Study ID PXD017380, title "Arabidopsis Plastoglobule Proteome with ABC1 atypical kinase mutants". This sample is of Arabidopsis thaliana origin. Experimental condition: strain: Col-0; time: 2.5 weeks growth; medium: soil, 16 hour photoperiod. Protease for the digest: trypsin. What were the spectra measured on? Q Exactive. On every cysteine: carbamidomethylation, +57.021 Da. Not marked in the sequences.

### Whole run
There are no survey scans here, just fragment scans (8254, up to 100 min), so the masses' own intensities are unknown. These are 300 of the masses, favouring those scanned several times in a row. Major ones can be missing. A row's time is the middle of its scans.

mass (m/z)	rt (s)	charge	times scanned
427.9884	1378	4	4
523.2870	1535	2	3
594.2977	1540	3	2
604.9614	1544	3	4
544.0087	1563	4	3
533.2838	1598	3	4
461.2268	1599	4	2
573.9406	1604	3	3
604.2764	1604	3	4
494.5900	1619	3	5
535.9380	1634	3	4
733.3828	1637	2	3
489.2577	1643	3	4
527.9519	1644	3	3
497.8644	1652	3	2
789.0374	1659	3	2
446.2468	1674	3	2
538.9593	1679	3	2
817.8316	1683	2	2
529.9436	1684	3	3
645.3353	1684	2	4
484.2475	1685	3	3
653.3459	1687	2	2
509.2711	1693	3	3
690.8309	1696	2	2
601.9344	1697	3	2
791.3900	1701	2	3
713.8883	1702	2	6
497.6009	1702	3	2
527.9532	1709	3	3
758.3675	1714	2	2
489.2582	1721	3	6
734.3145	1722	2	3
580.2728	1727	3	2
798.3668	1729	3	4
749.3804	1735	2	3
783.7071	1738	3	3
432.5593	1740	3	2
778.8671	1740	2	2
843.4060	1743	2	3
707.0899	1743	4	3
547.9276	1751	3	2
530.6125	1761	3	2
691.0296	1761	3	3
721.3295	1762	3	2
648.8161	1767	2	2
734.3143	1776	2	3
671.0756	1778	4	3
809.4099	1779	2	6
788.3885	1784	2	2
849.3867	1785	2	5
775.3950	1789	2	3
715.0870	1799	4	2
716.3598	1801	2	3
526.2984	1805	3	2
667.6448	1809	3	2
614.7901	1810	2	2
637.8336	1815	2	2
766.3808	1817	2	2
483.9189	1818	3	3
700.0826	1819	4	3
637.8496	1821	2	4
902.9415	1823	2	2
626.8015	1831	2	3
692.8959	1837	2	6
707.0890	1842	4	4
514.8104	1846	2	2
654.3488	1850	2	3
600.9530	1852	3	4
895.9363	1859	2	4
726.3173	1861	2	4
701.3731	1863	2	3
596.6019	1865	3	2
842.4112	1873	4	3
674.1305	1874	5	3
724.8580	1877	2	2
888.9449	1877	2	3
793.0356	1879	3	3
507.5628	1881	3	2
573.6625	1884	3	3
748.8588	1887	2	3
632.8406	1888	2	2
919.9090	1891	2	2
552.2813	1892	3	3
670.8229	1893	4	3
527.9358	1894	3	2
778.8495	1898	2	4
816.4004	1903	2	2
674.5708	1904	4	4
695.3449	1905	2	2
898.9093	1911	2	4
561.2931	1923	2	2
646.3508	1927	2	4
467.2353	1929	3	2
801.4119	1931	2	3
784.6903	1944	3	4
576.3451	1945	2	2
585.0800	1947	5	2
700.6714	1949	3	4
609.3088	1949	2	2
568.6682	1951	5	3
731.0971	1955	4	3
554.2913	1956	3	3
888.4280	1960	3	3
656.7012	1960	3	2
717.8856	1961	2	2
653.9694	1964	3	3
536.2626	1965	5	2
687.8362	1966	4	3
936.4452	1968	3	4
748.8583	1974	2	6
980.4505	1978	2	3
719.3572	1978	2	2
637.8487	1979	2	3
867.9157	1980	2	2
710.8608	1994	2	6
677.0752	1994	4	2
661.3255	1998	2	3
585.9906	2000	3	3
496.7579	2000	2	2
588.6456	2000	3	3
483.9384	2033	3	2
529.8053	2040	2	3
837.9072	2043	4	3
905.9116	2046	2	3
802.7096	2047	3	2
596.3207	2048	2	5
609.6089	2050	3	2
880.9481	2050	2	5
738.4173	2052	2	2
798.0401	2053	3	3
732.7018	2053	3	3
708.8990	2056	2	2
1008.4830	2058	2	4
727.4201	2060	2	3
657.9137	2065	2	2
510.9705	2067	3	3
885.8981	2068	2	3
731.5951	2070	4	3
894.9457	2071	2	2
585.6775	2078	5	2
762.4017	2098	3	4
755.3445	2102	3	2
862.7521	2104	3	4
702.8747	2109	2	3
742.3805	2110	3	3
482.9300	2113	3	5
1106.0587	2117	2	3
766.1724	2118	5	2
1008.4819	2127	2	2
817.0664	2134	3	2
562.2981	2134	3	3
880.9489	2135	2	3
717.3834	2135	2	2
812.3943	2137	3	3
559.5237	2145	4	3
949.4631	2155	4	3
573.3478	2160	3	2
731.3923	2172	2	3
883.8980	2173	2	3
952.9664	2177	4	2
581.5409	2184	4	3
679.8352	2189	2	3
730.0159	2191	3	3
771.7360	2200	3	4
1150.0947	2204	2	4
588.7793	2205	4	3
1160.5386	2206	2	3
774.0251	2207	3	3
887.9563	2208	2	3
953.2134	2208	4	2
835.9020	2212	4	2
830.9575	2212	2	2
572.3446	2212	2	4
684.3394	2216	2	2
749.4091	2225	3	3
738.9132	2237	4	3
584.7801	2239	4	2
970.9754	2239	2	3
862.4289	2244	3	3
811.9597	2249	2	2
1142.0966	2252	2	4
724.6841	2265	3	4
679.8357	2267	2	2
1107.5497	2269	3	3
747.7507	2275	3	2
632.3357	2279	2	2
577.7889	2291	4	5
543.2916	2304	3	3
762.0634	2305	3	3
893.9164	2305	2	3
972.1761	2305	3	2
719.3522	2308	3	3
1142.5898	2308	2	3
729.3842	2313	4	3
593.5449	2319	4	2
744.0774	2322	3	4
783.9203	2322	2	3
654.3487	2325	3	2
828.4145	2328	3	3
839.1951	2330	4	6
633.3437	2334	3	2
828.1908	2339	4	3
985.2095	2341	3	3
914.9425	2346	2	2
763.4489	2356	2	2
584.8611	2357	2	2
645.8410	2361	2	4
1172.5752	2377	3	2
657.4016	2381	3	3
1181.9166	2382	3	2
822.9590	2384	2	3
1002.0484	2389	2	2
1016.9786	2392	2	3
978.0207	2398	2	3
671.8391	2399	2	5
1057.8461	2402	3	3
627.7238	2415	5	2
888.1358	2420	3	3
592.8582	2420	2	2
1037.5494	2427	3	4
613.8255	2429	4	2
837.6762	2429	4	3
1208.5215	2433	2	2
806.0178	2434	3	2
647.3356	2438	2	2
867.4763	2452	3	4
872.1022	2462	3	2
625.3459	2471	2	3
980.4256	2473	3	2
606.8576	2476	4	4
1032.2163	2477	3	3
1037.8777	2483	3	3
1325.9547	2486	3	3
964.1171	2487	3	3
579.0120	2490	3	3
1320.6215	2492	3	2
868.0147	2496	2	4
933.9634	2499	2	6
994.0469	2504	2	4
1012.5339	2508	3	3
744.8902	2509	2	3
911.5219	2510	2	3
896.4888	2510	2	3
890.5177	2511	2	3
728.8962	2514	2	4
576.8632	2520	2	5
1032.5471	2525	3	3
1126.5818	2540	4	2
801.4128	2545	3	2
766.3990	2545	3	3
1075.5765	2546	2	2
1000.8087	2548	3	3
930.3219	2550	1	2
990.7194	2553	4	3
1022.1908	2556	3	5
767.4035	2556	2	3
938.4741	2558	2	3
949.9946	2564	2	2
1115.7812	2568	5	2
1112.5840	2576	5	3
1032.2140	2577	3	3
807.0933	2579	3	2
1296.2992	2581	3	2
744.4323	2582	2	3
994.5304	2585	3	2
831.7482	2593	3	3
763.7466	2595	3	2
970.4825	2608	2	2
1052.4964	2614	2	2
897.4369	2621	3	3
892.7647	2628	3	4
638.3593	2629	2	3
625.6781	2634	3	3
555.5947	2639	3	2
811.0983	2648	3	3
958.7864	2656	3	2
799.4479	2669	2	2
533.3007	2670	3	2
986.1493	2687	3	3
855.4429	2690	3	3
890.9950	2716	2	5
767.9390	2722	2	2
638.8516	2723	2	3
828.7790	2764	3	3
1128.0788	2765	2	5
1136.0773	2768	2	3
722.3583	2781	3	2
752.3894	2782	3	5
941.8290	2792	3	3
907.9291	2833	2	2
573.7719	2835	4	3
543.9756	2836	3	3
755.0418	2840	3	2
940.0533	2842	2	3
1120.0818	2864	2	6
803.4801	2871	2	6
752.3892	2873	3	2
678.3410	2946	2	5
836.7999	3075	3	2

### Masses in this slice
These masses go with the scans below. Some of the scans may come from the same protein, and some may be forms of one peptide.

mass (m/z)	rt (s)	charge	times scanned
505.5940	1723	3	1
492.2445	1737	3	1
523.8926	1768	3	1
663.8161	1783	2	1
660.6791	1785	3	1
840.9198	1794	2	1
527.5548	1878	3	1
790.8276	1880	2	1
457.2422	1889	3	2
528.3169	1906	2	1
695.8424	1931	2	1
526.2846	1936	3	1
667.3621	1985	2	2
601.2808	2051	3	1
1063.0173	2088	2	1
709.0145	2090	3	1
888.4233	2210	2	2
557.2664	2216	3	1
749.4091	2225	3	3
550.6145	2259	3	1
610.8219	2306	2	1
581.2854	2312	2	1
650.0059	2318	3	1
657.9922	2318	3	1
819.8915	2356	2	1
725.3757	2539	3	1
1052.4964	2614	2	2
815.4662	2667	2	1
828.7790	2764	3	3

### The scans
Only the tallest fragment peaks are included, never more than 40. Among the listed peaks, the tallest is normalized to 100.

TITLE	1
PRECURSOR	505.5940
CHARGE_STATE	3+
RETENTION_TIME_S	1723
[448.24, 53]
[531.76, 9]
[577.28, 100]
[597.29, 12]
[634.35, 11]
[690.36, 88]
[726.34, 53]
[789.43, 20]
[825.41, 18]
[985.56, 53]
Interpretation: DDNGKPVVLECVR[Methyl]
Probability correct: 0.35
Fragment assignments:
ion	m/z
y4	577.28
y5	690.36
y3	448.24
b7	726.34
y8	985.56
y6	789.43
b8	825.41
y11-NH3^2	634.35

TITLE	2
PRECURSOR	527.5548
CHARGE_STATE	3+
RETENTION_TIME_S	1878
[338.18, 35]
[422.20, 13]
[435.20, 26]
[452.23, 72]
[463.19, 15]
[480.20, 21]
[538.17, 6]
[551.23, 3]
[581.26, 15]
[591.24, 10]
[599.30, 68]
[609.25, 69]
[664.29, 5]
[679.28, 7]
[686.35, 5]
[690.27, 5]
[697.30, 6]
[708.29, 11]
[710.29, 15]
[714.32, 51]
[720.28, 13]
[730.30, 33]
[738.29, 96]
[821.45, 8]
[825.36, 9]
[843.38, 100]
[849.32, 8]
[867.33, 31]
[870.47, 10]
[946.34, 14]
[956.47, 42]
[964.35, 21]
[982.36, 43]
Interpretation: unknown

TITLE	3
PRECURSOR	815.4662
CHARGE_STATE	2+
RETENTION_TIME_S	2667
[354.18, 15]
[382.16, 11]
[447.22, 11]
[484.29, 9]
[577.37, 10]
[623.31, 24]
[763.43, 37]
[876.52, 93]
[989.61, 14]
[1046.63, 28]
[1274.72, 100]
Interpretation: ELLGGNGILADFLVAK
Probability correct: 0.90
Fragment assignments:
ion	m/z
y13	1274.72
y8	876.52
y7	763.43
y10	1046.63
b7-H2O	623.31
y9	989.61
y5	577.37

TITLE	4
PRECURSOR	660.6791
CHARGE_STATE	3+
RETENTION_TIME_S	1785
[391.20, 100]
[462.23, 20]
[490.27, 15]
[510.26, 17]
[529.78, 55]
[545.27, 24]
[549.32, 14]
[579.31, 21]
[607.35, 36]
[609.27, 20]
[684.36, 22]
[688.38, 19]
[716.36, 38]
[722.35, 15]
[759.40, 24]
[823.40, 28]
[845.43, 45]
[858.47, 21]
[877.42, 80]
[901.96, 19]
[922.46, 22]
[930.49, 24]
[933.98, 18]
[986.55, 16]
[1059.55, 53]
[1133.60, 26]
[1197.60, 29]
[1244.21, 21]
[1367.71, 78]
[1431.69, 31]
Interpretation: LLANHPHFQVTLM[Oxidation]TADR
Probability correct: 0.99
Fragment assignments:
ion	m/z
y15^2	877.42
y12-CH4SO	1367.71
b9^2	529.78
y15-CH4SO^2	845.43
y12^2	716.36
y12	1431.69
y10	1197.60
y7	823.40
y10-CH4SO	1133.60
b8	930.49
y7-CH4SO	759.40
y8	922.46
y12-CH4SO^2	684.36
y8-CH4SO	858.47
b10^2	579.31
y4	462.23
y5	609.27
y6	722.35
b5	549.32

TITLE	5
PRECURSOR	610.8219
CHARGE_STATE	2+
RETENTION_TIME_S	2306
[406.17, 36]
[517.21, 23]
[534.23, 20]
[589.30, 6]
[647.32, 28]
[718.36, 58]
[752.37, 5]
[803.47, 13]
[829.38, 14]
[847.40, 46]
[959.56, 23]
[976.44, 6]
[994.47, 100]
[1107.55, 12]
Interpretation: LLFEALQYSH
Probability correct: 0.99
Fragment assignments:
ion	m/z
y8	994.47
y6	718.36
y7	847.40
y3	406.17
y5	647.32
y4-NH3	517.21
y4	534.23
y7-H2O	829.38
y9	1107.55
y8-H2O	976.44

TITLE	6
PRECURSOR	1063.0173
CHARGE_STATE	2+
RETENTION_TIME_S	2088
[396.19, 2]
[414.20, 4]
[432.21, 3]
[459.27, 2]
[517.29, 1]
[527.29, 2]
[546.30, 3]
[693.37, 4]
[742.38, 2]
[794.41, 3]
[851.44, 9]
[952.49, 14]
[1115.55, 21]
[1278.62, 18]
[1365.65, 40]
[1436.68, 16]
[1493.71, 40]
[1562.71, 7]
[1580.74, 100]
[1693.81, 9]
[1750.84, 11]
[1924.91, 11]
Interpretation: TVSSGISGASYYTGTFSAVNR
Probability correct: 0.99
Fragment assignments:
ion	m/z
y15	1580.74
y14	1493.71
y12	1365.65
y10	1115.55
y11	1278.62
y13	1436.68
y9	952.49
y17	1750.84
y19	1924.91
y16	1693.81
y8	851.44
y15-H2O	1562.71
y6	693.37
b5-H2O	414.20
y5	546.30
y7	794.41
b5	432.21
y4	459.27
b6-H2O	527.29
b9-H2O	742.38

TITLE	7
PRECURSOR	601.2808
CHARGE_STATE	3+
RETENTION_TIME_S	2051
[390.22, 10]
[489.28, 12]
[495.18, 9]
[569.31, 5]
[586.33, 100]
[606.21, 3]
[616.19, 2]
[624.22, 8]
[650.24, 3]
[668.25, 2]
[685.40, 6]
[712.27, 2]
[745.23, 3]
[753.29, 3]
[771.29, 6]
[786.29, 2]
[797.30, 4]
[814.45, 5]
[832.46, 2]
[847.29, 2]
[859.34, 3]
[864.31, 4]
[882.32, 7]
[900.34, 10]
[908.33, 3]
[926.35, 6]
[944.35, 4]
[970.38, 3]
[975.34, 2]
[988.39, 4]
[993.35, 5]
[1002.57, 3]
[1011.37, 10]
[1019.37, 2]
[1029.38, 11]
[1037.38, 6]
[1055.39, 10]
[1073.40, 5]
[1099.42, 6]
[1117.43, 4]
Interpretation: GTGITEEFEEVPVQSR plus an aluminium ion in place of three protons (+23.958 Da), site not determined
Probability correct: 0.40
Fragment assignments:
ion	m/z
y5	586.33
y4	489.28
y3	390.22
y6	685.40
b10-H2O	1099.42
y5-NH3	569.31
y7	814.45
b9	988.39
b10	1117.43
b8	859.34
b9-H2O	970.38
b7	712.27

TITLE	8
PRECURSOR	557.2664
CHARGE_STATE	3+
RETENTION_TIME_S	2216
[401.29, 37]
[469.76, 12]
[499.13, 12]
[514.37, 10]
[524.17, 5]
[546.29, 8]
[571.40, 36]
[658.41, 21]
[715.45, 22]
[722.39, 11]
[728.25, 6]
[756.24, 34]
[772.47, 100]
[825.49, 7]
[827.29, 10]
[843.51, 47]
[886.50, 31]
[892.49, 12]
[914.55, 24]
Interpretation: SEEEAWAAGGSGILLR + an aluminium ion in place of three protons (+23.958 Da) (site open)
Probability correct: 0.90
Fragment assignments:
ion	m/z
y8	772.47
y9	843.51
y3	401.29
y5	571.40
b6	756.24
y10	914.55
y7	715.45
b4	499.13
y4	514.37
b7	827.29
y9-H2O	825.49
a6	728.25

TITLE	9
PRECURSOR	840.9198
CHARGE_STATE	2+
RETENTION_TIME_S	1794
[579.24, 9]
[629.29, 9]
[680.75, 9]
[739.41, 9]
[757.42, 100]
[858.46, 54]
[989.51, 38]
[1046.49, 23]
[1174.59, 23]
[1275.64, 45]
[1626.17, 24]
Interpretation: LYETGQMTPGQASLGK
Probability correct: 0.90
Fragment assignments:
ion	m/z
y8	757.42
y13	1275.64
y10	989.51
y12	1174.59
y8-H2O	739.41

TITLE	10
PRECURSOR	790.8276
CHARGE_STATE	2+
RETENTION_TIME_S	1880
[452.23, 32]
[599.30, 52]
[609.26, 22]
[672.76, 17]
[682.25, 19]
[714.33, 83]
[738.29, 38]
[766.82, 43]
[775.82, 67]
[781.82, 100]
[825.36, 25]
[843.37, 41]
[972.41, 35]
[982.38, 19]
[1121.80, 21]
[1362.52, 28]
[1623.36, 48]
Interpretation: SIPSAEEEDFNYR with an aluminium ion in place of three protons (+23.958 Da) (unlocalised)
Probability correct: 0.40
Fragment assignments:
ion	m/z
parent-H2O^2	781.82
y5	714.33
y4	599.30
y6	843.37
b7	738.29
y7	972.41
y3	452.23
y11-H2O	1362.52
y6-H2O	825.36
b6	609.26
y11-NH3^2	682.25
b9	982.38

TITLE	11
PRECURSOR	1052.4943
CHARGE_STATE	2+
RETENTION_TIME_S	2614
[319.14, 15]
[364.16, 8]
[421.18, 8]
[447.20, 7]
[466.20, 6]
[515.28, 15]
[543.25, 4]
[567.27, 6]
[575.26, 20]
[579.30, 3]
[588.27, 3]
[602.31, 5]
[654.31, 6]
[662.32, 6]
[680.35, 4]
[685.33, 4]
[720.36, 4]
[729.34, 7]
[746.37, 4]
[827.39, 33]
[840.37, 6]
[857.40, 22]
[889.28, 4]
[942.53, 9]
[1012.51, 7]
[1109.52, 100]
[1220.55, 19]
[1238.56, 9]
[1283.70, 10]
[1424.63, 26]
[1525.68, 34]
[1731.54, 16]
Interpretation: GNFFLTWEPGQPYWQPH
Probability correct: 0.99
Fragment assignments:
ion	m/z
y9	1109.52
y12	1525.68
y6	827.39
y11	1424.63
internal QPYW	575.26
y10-H2O	1220.55
b3	319.14
y10	1238.56
y3-NH3	364.16
internal PGQPYW	729.34
y4	567.27
b4	466.20
b6	680.35
b5	579.30

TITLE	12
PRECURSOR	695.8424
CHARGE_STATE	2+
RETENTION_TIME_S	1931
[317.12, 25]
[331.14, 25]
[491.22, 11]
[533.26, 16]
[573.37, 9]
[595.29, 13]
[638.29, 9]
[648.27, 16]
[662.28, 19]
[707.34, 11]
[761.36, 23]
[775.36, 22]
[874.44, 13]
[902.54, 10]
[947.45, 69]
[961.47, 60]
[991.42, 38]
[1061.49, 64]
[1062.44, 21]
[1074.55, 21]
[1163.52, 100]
Interpretation: VGCLSVLCE[Methyl]DPK
Probability correct: 0.20
Alternatives: VGCLSVLCED[Methyl]PK [0.15]
Fragment assignments for the first candidate:
ion	m/z
y8	961.47
internal GCL	331.14
b3	317.12
y6	775.36
y9	1074.55
y5	662.28
y7	874.44

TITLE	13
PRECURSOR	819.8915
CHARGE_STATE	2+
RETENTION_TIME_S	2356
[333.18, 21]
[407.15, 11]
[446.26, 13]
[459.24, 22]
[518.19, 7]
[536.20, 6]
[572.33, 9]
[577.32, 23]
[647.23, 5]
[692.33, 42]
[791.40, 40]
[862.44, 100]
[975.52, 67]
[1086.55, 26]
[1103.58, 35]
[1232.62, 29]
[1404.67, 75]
Interpretation: SFGDEQLAVDMLADK
Probability correct: 0.99
Fragment assignments:
ion	m/z
y8	862.44
y13	1404.67
y9	975.52
y6	692.33
y7	791.40
y10	1103.58
y11	1232.62
y10-NH3	1086.55
y3	333.18
y4	446.26
b4	407.15
b5-H2O	518.19
b5	536.20
b6-NH3	647.23

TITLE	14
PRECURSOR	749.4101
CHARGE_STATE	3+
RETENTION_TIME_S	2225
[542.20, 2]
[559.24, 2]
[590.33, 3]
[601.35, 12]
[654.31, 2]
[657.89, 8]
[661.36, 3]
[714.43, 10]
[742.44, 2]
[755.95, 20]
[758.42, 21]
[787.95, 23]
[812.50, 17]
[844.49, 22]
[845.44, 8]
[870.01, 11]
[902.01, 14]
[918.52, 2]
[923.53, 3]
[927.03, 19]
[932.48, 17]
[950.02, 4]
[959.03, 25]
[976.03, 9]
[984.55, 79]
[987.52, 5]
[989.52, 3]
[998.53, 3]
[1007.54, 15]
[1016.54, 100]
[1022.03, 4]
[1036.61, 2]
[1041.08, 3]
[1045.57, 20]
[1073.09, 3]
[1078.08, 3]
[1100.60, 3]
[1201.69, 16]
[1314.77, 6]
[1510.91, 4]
Interpretation: not identified

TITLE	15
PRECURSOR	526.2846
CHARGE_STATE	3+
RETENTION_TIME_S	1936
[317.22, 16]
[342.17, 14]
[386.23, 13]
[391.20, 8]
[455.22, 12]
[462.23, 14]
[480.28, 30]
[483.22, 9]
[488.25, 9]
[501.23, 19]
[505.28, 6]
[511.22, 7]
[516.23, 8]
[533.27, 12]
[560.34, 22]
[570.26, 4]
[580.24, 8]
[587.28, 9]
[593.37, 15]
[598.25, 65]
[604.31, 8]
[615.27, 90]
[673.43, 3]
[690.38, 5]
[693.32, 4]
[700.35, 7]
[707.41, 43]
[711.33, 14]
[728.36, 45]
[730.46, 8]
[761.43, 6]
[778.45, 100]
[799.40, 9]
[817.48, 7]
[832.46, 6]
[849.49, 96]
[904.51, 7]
Interpretation: DKAADNIAANLYAVK
Probability correct: 0.99
Fragment assignments:
ion	m/z
y7	778.45
y8	849.49
b6	615.27
b6-NH3	598.25
b7	728.36
y6	707.41
y4	480.28
b5	501.23
y3	317.22
y5	593.37
b7-NH3	711.33
a6	587.28
b5-H2O	483.22
b8	799.40
b8-H2O^2	391.20
y8-NH3	832.46
y6-NH3	690.38

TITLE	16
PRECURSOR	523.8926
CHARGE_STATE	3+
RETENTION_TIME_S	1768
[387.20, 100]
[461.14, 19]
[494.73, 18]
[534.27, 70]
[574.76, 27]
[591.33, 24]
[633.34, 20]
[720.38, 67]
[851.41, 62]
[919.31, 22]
Interpretation: GSNYCHMSVFPDR
Probability correct: 0.99
Fragment assignments:
ion	m/z
y3	387.20
y4	534.27
y6	720.38
y7	851.41
y9^2	574.76
b8-H2O	919.31
y5	633.34
y8^2	494.73

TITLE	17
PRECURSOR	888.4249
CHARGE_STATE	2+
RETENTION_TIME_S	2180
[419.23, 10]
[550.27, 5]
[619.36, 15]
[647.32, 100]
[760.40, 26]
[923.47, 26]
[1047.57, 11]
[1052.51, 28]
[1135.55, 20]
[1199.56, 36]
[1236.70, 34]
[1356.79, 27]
Interpretation: LAGSTFM[Oxidation]EYLPMGGSAK
Probability correct: 0.90
Fragment assignments:
ion	m/z
y7	647.32
y11	1199.56
y10	1052.51
y9	923.47
y8	760.40
y11-CH4SO	1135.55
y5	419.23
y6	550.27

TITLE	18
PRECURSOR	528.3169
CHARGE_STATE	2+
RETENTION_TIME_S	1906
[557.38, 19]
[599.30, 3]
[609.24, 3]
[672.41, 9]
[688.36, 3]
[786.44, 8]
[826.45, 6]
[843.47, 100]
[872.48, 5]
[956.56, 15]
Interpretation: VLGNDGVLLR
Probability correct: 0.99
Fragment assignments:
ion	m/z
y8	843.47
y5	557.38
y9	956.56
y6	672.41
y7	786.44
y8-NH3	826.45

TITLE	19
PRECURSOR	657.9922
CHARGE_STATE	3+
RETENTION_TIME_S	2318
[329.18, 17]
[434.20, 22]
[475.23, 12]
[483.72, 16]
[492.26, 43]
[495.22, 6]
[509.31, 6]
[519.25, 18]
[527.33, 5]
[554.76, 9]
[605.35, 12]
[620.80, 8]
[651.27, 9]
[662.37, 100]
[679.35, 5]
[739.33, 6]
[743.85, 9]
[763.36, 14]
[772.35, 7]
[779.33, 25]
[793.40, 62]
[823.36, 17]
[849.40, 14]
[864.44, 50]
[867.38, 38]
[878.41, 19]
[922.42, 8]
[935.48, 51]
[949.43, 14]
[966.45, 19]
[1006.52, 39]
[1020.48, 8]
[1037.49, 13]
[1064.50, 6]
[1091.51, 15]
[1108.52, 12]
Interpretation: LTGITGGDQVAAAMGIYGPR with an aluminium ion in place of three protons (+23.958 Da) (unlocalised)
Probability correct: 0.90
Fragment assignments:
ion	m/z
y6	662.37
y7	793.40
y9	935.48
y8	864.44
y4	492.26
y10	1006.52
b9	867.38
b10	966.45
internal GITG	329.18
b12-NH3	1091.51
b10-NH3	949.43
b11	1037.49
y4-NH3	475.23
b12	1108.52
y5	605.35
y15^2	743.85
b11-NH3	1020.48
b8	739.33

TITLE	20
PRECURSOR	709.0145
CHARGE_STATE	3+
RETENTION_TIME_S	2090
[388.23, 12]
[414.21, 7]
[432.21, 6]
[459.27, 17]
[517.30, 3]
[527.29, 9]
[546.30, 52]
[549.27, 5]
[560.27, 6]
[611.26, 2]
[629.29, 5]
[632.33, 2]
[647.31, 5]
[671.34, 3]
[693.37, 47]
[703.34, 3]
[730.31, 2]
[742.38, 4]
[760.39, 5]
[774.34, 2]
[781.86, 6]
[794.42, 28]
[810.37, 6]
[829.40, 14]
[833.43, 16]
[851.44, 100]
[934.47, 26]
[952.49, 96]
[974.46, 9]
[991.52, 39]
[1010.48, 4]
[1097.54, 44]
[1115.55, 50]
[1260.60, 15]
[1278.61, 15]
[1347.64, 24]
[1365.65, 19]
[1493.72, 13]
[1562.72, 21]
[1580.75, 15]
The same neutral mass as scan 6, at another charge and at about the same time. The peaks in common include scan 6's y7, y8, y9, y10, y11, y12, y14 and y15.
Interpretation: TVSSGISGASYYTGTFSAVNR
Probability correct: 0.99
Fragment assignments:
ion	m/z
y8	851.44
y9	952.49
y5	546.30
y10	1115.55
y6	693.37
y10-H2O	1097.54
y7	794.42
y9-H2O	934.47
y12-H2O	1347.64
y15-H2O	1562.72
y12	1365.65
y4	459.27
y8-H2O	833.43
y15	1580.75
y11-H2O	1260.60
y11	1278.61
b10-H2O	829.40
y14	1493.72
y3	388.23
b5	432.21
y15-H2O^2	781.86
y10-H2O^2	549.27
b9	760.39
b9-H2O	742.38
b11	1010.48
parent-NH3^3	703.34
b8-H2O	671.34
b7	632.33

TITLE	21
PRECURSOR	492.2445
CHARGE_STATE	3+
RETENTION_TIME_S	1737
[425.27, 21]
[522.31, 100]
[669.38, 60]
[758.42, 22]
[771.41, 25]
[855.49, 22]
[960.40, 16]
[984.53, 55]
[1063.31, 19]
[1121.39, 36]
Interpretation: AGQSM[Oxidation]ESVFPHLR
Probability correct: 0.90
Fragment assignments:
ion	m/z
y4	522.31
y5	669.38
y8	984.53
y7	855.49
y3	425.27

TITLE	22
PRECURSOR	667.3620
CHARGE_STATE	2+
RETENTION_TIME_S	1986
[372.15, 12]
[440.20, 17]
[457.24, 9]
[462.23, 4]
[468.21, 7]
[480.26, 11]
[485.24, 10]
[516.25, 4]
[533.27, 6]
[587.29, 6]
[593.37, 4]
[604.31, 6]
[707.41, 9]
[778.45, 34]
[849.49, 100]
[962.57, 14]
Against scan 15, this peptide measures about 243.12 Da lighter. Shared peaks include that scan's y5, y6, y7 and y8. Moved by the same mass: that scan's b6 to 372.15 (b4 here), b7 to 485.24 (b5 here).
Interpretation: AADNIAANLYAVK
Probability correct: 0.90
Fragment assignments:
ion	m/z
y8	849.49
y7	778.45
y9	962.57
b4	372.15
b5	485.24
y6	707.41
a5	457.24
b5-NH3	468.21
internal ANLY	462.23
y5	593.37

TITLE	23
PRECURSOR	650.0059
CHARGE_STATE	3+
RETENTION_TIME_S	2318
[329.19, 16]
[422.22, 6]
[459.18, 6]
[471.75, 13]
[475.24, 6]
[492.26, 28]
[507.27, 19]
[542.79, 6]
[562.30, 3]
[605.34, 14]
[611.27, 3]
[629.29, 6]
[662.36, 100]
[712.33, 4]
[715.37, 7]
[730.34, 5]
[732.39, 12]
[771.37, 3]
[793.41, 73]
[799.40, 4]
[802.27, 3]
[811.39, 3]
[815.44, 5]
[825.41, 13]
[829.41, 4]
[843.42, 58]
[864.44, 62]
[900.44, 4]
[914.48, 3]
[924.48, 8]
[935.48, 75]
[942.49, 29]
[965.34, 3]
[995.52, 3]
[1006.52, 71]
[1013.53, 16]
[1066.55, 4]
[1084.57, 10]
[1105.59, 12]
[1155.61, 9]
Compared with scan 19, the neutral mass is about 23.96 Da lighter. Recurring here: scan 19's y4, y5, y6, y7, y8, y9 and y10. Shifted by that mass: scan 19's b8 to 715.37, b9 to 843.42, b10 to 942.49, b11 to 1013.53, b12 to 1084.57.
Interpretation: LTGITGGDQVAAAMGIYGPR
Probability correct: 0.99
Fragment assignments:
ion	m/z
y6	662.36
y9	935.48
y7	793.41
y10	1006.52
y8	864.44
b9	843.42
b10	942.49
y4	492.26
b11	1013.53
y3	329.19
y5	605.34
b9-H2O	825.41
y11	1105.59
b12	1084.57
b13	1155.61
b10-H2O	924.48
b8	715.37
y4-NH3	475.24
b12-H2O	1066.55
b11-H2O	995.52

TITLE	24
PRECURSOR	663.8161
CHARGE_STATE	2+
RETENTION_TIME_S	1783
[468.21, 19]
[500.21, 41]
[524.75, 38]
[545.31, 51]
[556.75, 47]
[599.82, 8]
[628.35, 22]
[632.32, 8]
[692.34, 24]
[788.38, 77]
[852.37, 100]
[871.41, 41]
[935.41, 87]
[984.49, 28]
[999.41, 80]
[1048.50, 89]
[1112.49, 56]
Interpretation: TLLM[Oxidation]CM[Oxidation]GEALR
Probability correct: 0.99
Fragment assignments:
ion	m/z
y7	852.37
y9-CH4SO	1048.50
y8-CH4SO	935.41
y8	999.41
y7-CH4SO	788.38
y9	1112.49
y5	545.31
y9^2	556.75
y8^2	500.21
y9-CH4SO^2	524.75
y6	692.34
y6-CH4SO	628.35
y8-CH4SO^2	468.21

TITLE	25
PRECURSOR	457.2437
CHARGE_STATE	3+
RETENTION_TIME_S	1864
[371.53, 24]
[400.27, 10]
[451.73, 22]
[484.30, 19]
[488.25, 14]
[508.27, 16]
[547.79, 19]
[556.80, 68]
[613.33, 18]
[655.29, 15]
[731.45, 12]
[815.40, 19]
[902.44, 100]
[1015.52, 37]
Interpretation: LGSPLSW[Oxidation]EHVTK
Probability correct: 0.90
Fragment assignments:
ion	m/z
y7	902.44
y9^2	556.80
y8	1015.52
y9^3	371.53
y7^2	451.73
y6	815.40
y4	484.30
y9-H2O^2	547.79
y5	613.33
y8^2	508.27

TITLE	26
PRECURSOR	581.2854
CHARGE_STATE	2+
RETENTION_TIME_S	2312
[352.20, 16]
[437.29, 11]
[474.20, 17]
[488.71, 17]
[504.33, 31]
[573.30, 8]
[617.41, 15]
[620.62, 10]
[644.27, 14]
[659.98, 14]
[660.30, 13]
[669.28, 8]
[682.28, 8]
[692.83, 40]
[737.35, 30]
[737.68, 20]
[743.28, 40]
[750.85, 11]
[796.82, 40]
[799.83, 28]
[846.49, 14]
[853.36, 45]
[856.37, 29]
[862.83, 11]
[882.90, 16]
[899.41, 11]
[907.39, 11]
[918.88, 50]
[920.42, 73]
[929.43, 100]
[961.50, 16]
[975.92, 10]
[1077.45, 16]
Interpretation: no peptide assigned

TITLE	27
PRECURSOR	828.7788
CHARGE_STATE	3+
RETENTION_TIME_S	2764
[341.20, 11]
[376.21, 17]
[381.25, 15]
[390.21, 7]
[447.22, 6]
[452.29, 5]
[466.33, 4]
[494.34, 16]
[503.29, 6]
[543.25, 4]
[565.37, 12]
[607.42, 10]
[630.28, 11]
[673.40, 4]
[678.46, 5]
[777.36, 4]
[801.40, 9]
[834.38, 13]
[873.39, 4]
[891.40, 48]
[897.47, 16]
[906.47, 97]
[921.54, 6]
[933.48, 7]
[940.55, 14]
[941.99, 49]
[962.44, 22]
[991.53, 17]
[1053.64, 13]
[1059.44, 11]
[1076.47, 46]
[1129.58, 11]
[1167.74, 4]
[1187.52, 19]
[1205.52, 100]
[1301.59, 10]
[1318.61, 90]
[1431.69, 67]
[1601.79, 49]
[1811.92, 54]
Interpretation: LLFEVAPLGLLIENAGGFSSDGHK
Probability correct: 0.99
Fragment assignments:
ion	m/z
y12	1205.52
y18^2	906.47
y13	1318.61
y14	1431.69
y18	1811.92
y16	1601.79
y19^2	941.99
y9	891.40
y11	1076.47
y10	962.44
y12-H2O	1187.52
y20^2	991.53
internal PLGLL	494.34
y18-H2O^2	897.47
b9	940.55
y8	834.38
b10	1053.64
y6	630.28
y22^2	1129.58
y3	341.20
internal PLGLLI	607.42
y13-NH3	1301.59
y16^2	801.40
internal LFE	390.21
y19-NH3^2	933.48
b4	503.29
y5	543.25
y7	777.36
y9-H2O	873.39

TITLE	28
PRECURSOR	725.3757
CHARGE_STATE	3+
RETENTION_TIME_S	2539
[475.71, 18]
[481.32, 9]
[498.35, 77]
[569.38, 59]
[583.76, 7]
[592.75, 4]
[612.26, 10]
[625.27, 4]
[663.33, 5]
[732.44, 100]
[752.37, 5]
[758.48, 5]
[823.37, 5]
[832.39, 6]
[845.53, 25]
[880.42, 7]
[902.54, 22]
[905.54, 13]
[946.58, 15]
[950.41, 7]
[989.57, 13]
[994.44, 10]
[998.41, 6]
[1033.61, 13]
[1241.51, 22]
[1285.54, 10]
Interpretation: no reliable match

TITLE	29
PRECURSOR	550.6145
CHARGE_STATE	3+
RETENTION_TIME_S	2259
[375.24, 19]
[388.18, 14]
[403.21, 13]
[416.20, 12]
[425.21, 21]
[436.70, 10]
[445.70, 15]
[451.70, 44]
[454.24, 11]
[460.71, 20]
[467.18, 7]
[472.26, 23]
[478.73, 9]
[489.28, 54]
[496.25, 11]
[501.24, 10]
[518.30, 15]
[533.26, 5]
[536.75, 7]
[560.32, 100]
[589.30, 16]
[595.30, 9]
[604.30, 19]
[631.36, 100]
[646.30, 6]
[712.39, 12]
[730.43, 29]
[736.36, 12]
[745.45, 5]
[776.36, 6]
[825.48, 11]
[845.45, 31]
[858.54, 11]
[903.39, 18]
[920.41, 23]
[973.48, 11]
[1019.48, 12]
Interpretation: QSLNPLQDVAANISR with an aluminium ion in place of three protons (+23.958 Da); the site is not settled
Probability correct: 0.40
Fragment assignments:
ion	m/z
y6	631.36
y5	560.32
y4	489.28
y7	730.43
b8	920.41
y4-NH3	472.26
y11^2	604.30
b8-NH3	903.39
b9	1019.48
y11-H2O^2	595.30

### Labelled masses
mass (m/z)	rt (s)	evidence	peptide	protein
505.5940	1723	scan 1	DDNGKPVVLECVR[Methyl] (only a guess)	ASP1, if the peptide is right
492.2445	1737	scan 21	AGQSM[Oxidation]ESVFPHLR	At2g19940
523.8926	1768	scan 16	GSNYCHMSVFPDR	At2g19940
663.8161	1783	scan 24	TLLM[Oxidation]CM[Oxidation]GEALR	At3g55800
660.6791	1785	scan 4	LLANHPHFQVTLM[Oxidation]TADR	At2g19940
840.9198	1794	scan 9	LYETGQMTPGQASLGK	ACX4
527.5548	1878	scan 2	unknown	-
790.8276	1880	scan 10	SIPSAEEEDFNYR plus an aluminium ion in place of three protons (+23.958 Da), site not determined (only a guess)	HCF136, if the peptide is right
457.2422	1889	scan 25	LGSPLSW[Oxidation]EHVTK	ASP1
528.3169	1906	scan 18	VLGNDGVLLR	HCF136
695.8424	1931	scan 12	VGCLSVLCE[Methyl]DPK (only a guess)	ASP1, if the peptide is right
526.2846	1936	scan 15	DKAADNIAANLYAVK	HCF136
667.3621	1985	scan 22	AADNIAANLYAVK	HCF136
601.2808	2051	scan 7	GTGITEEFEEVPVQSR with an aluminium ion in place of three protons (+23.958 Da); the site is not settled (only a guess)	HCF136, if the peptide is right
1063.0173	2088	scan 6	TVSSGISGASYYTGTFSAVNR	HCF136
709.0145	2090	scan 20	TVSSGISGASYYTGTFSAVNR	HCF136
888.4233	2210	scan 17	LAGSTFM[Oxidation]EYLPMGGSAK	ASP1
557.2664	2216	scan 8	SEEEAWAAGGSGILLR and an aluminium ion in place of three protons (+23.958 Da), position not fixed by the fragments	HCF136
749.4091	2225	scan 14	unknown	-
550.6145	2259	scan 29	QSLNPLQDVAANISR + an aluminium ion in place of three protons (+23.958 Da) (site open) (only a guess)	PAP3, if the peptide is right
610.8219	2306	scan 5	LLFEALQYSH	At3g55800
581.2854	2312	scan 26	unknown	-
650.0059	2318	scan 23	LTGITGGDQVAAAMGIYGPR	At3g55800
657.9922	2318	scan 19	LTGITGGDQVAAAMGIYGPR + an aluminium ion in place of three protons (+23.958 Da) (site open)	At3g55800
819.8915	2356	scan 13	SFGDEQLAVDMLADK	At3g55800
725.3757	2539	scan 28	unknown	-
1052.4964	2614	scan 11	GNFFLTWEPGQPYWQPH	HCF136
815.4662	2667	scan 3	ELLGGNGILADFLVAK	ACX4
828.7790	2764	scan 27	LLFEVAPLGLLIENAGGFSSDGHK	At3g55800

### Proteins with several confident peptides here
- Scans 3 and 9: 2 peptides of Acyl-coenzyme A oxidase 4, peroxisomal (ACX4, Q96329). These scans cover residues 350-365 and 381-396 of its 436 residues.
- Scans 4, 16 and 21: 3 peptides of Probable N-acetyl-gamma-glutamyl-phosphate reductase, chloroplastic (At2g19940, Q93Z70). These scans cover residues 77-93, 95-107 and 344-356 of its 401 residues.
- Scans 5, 13, 19, 23, 24 and 27: 5 peptides of Sedoheptulose-1,7-bisphosphatase, chloroplastic (At3g55800, P46283). These scans cover residues 95-105, 124-148, 203-222 and 324-347 of its 393 residues.
- Scans 6, 8, 11, 15, 18, 20 and 22: 6 peptides of Photosystem II stability/assembly factor HCF136, chloroplastic (HCF136, O82660). These scans cover residues 234-254, 267-283, 342-357, 368-382 and 391-400 of its 403 residues. Scans 7 and 10 may belong here too.
- Scans 17 and 25: 2 peptides of Aspartate aminotransferase, mitochondrial (ASP1, P46643). These scans cover residues 87-103 and 363-374 of its 430 residues. Scans 1 and 12 may belong here too.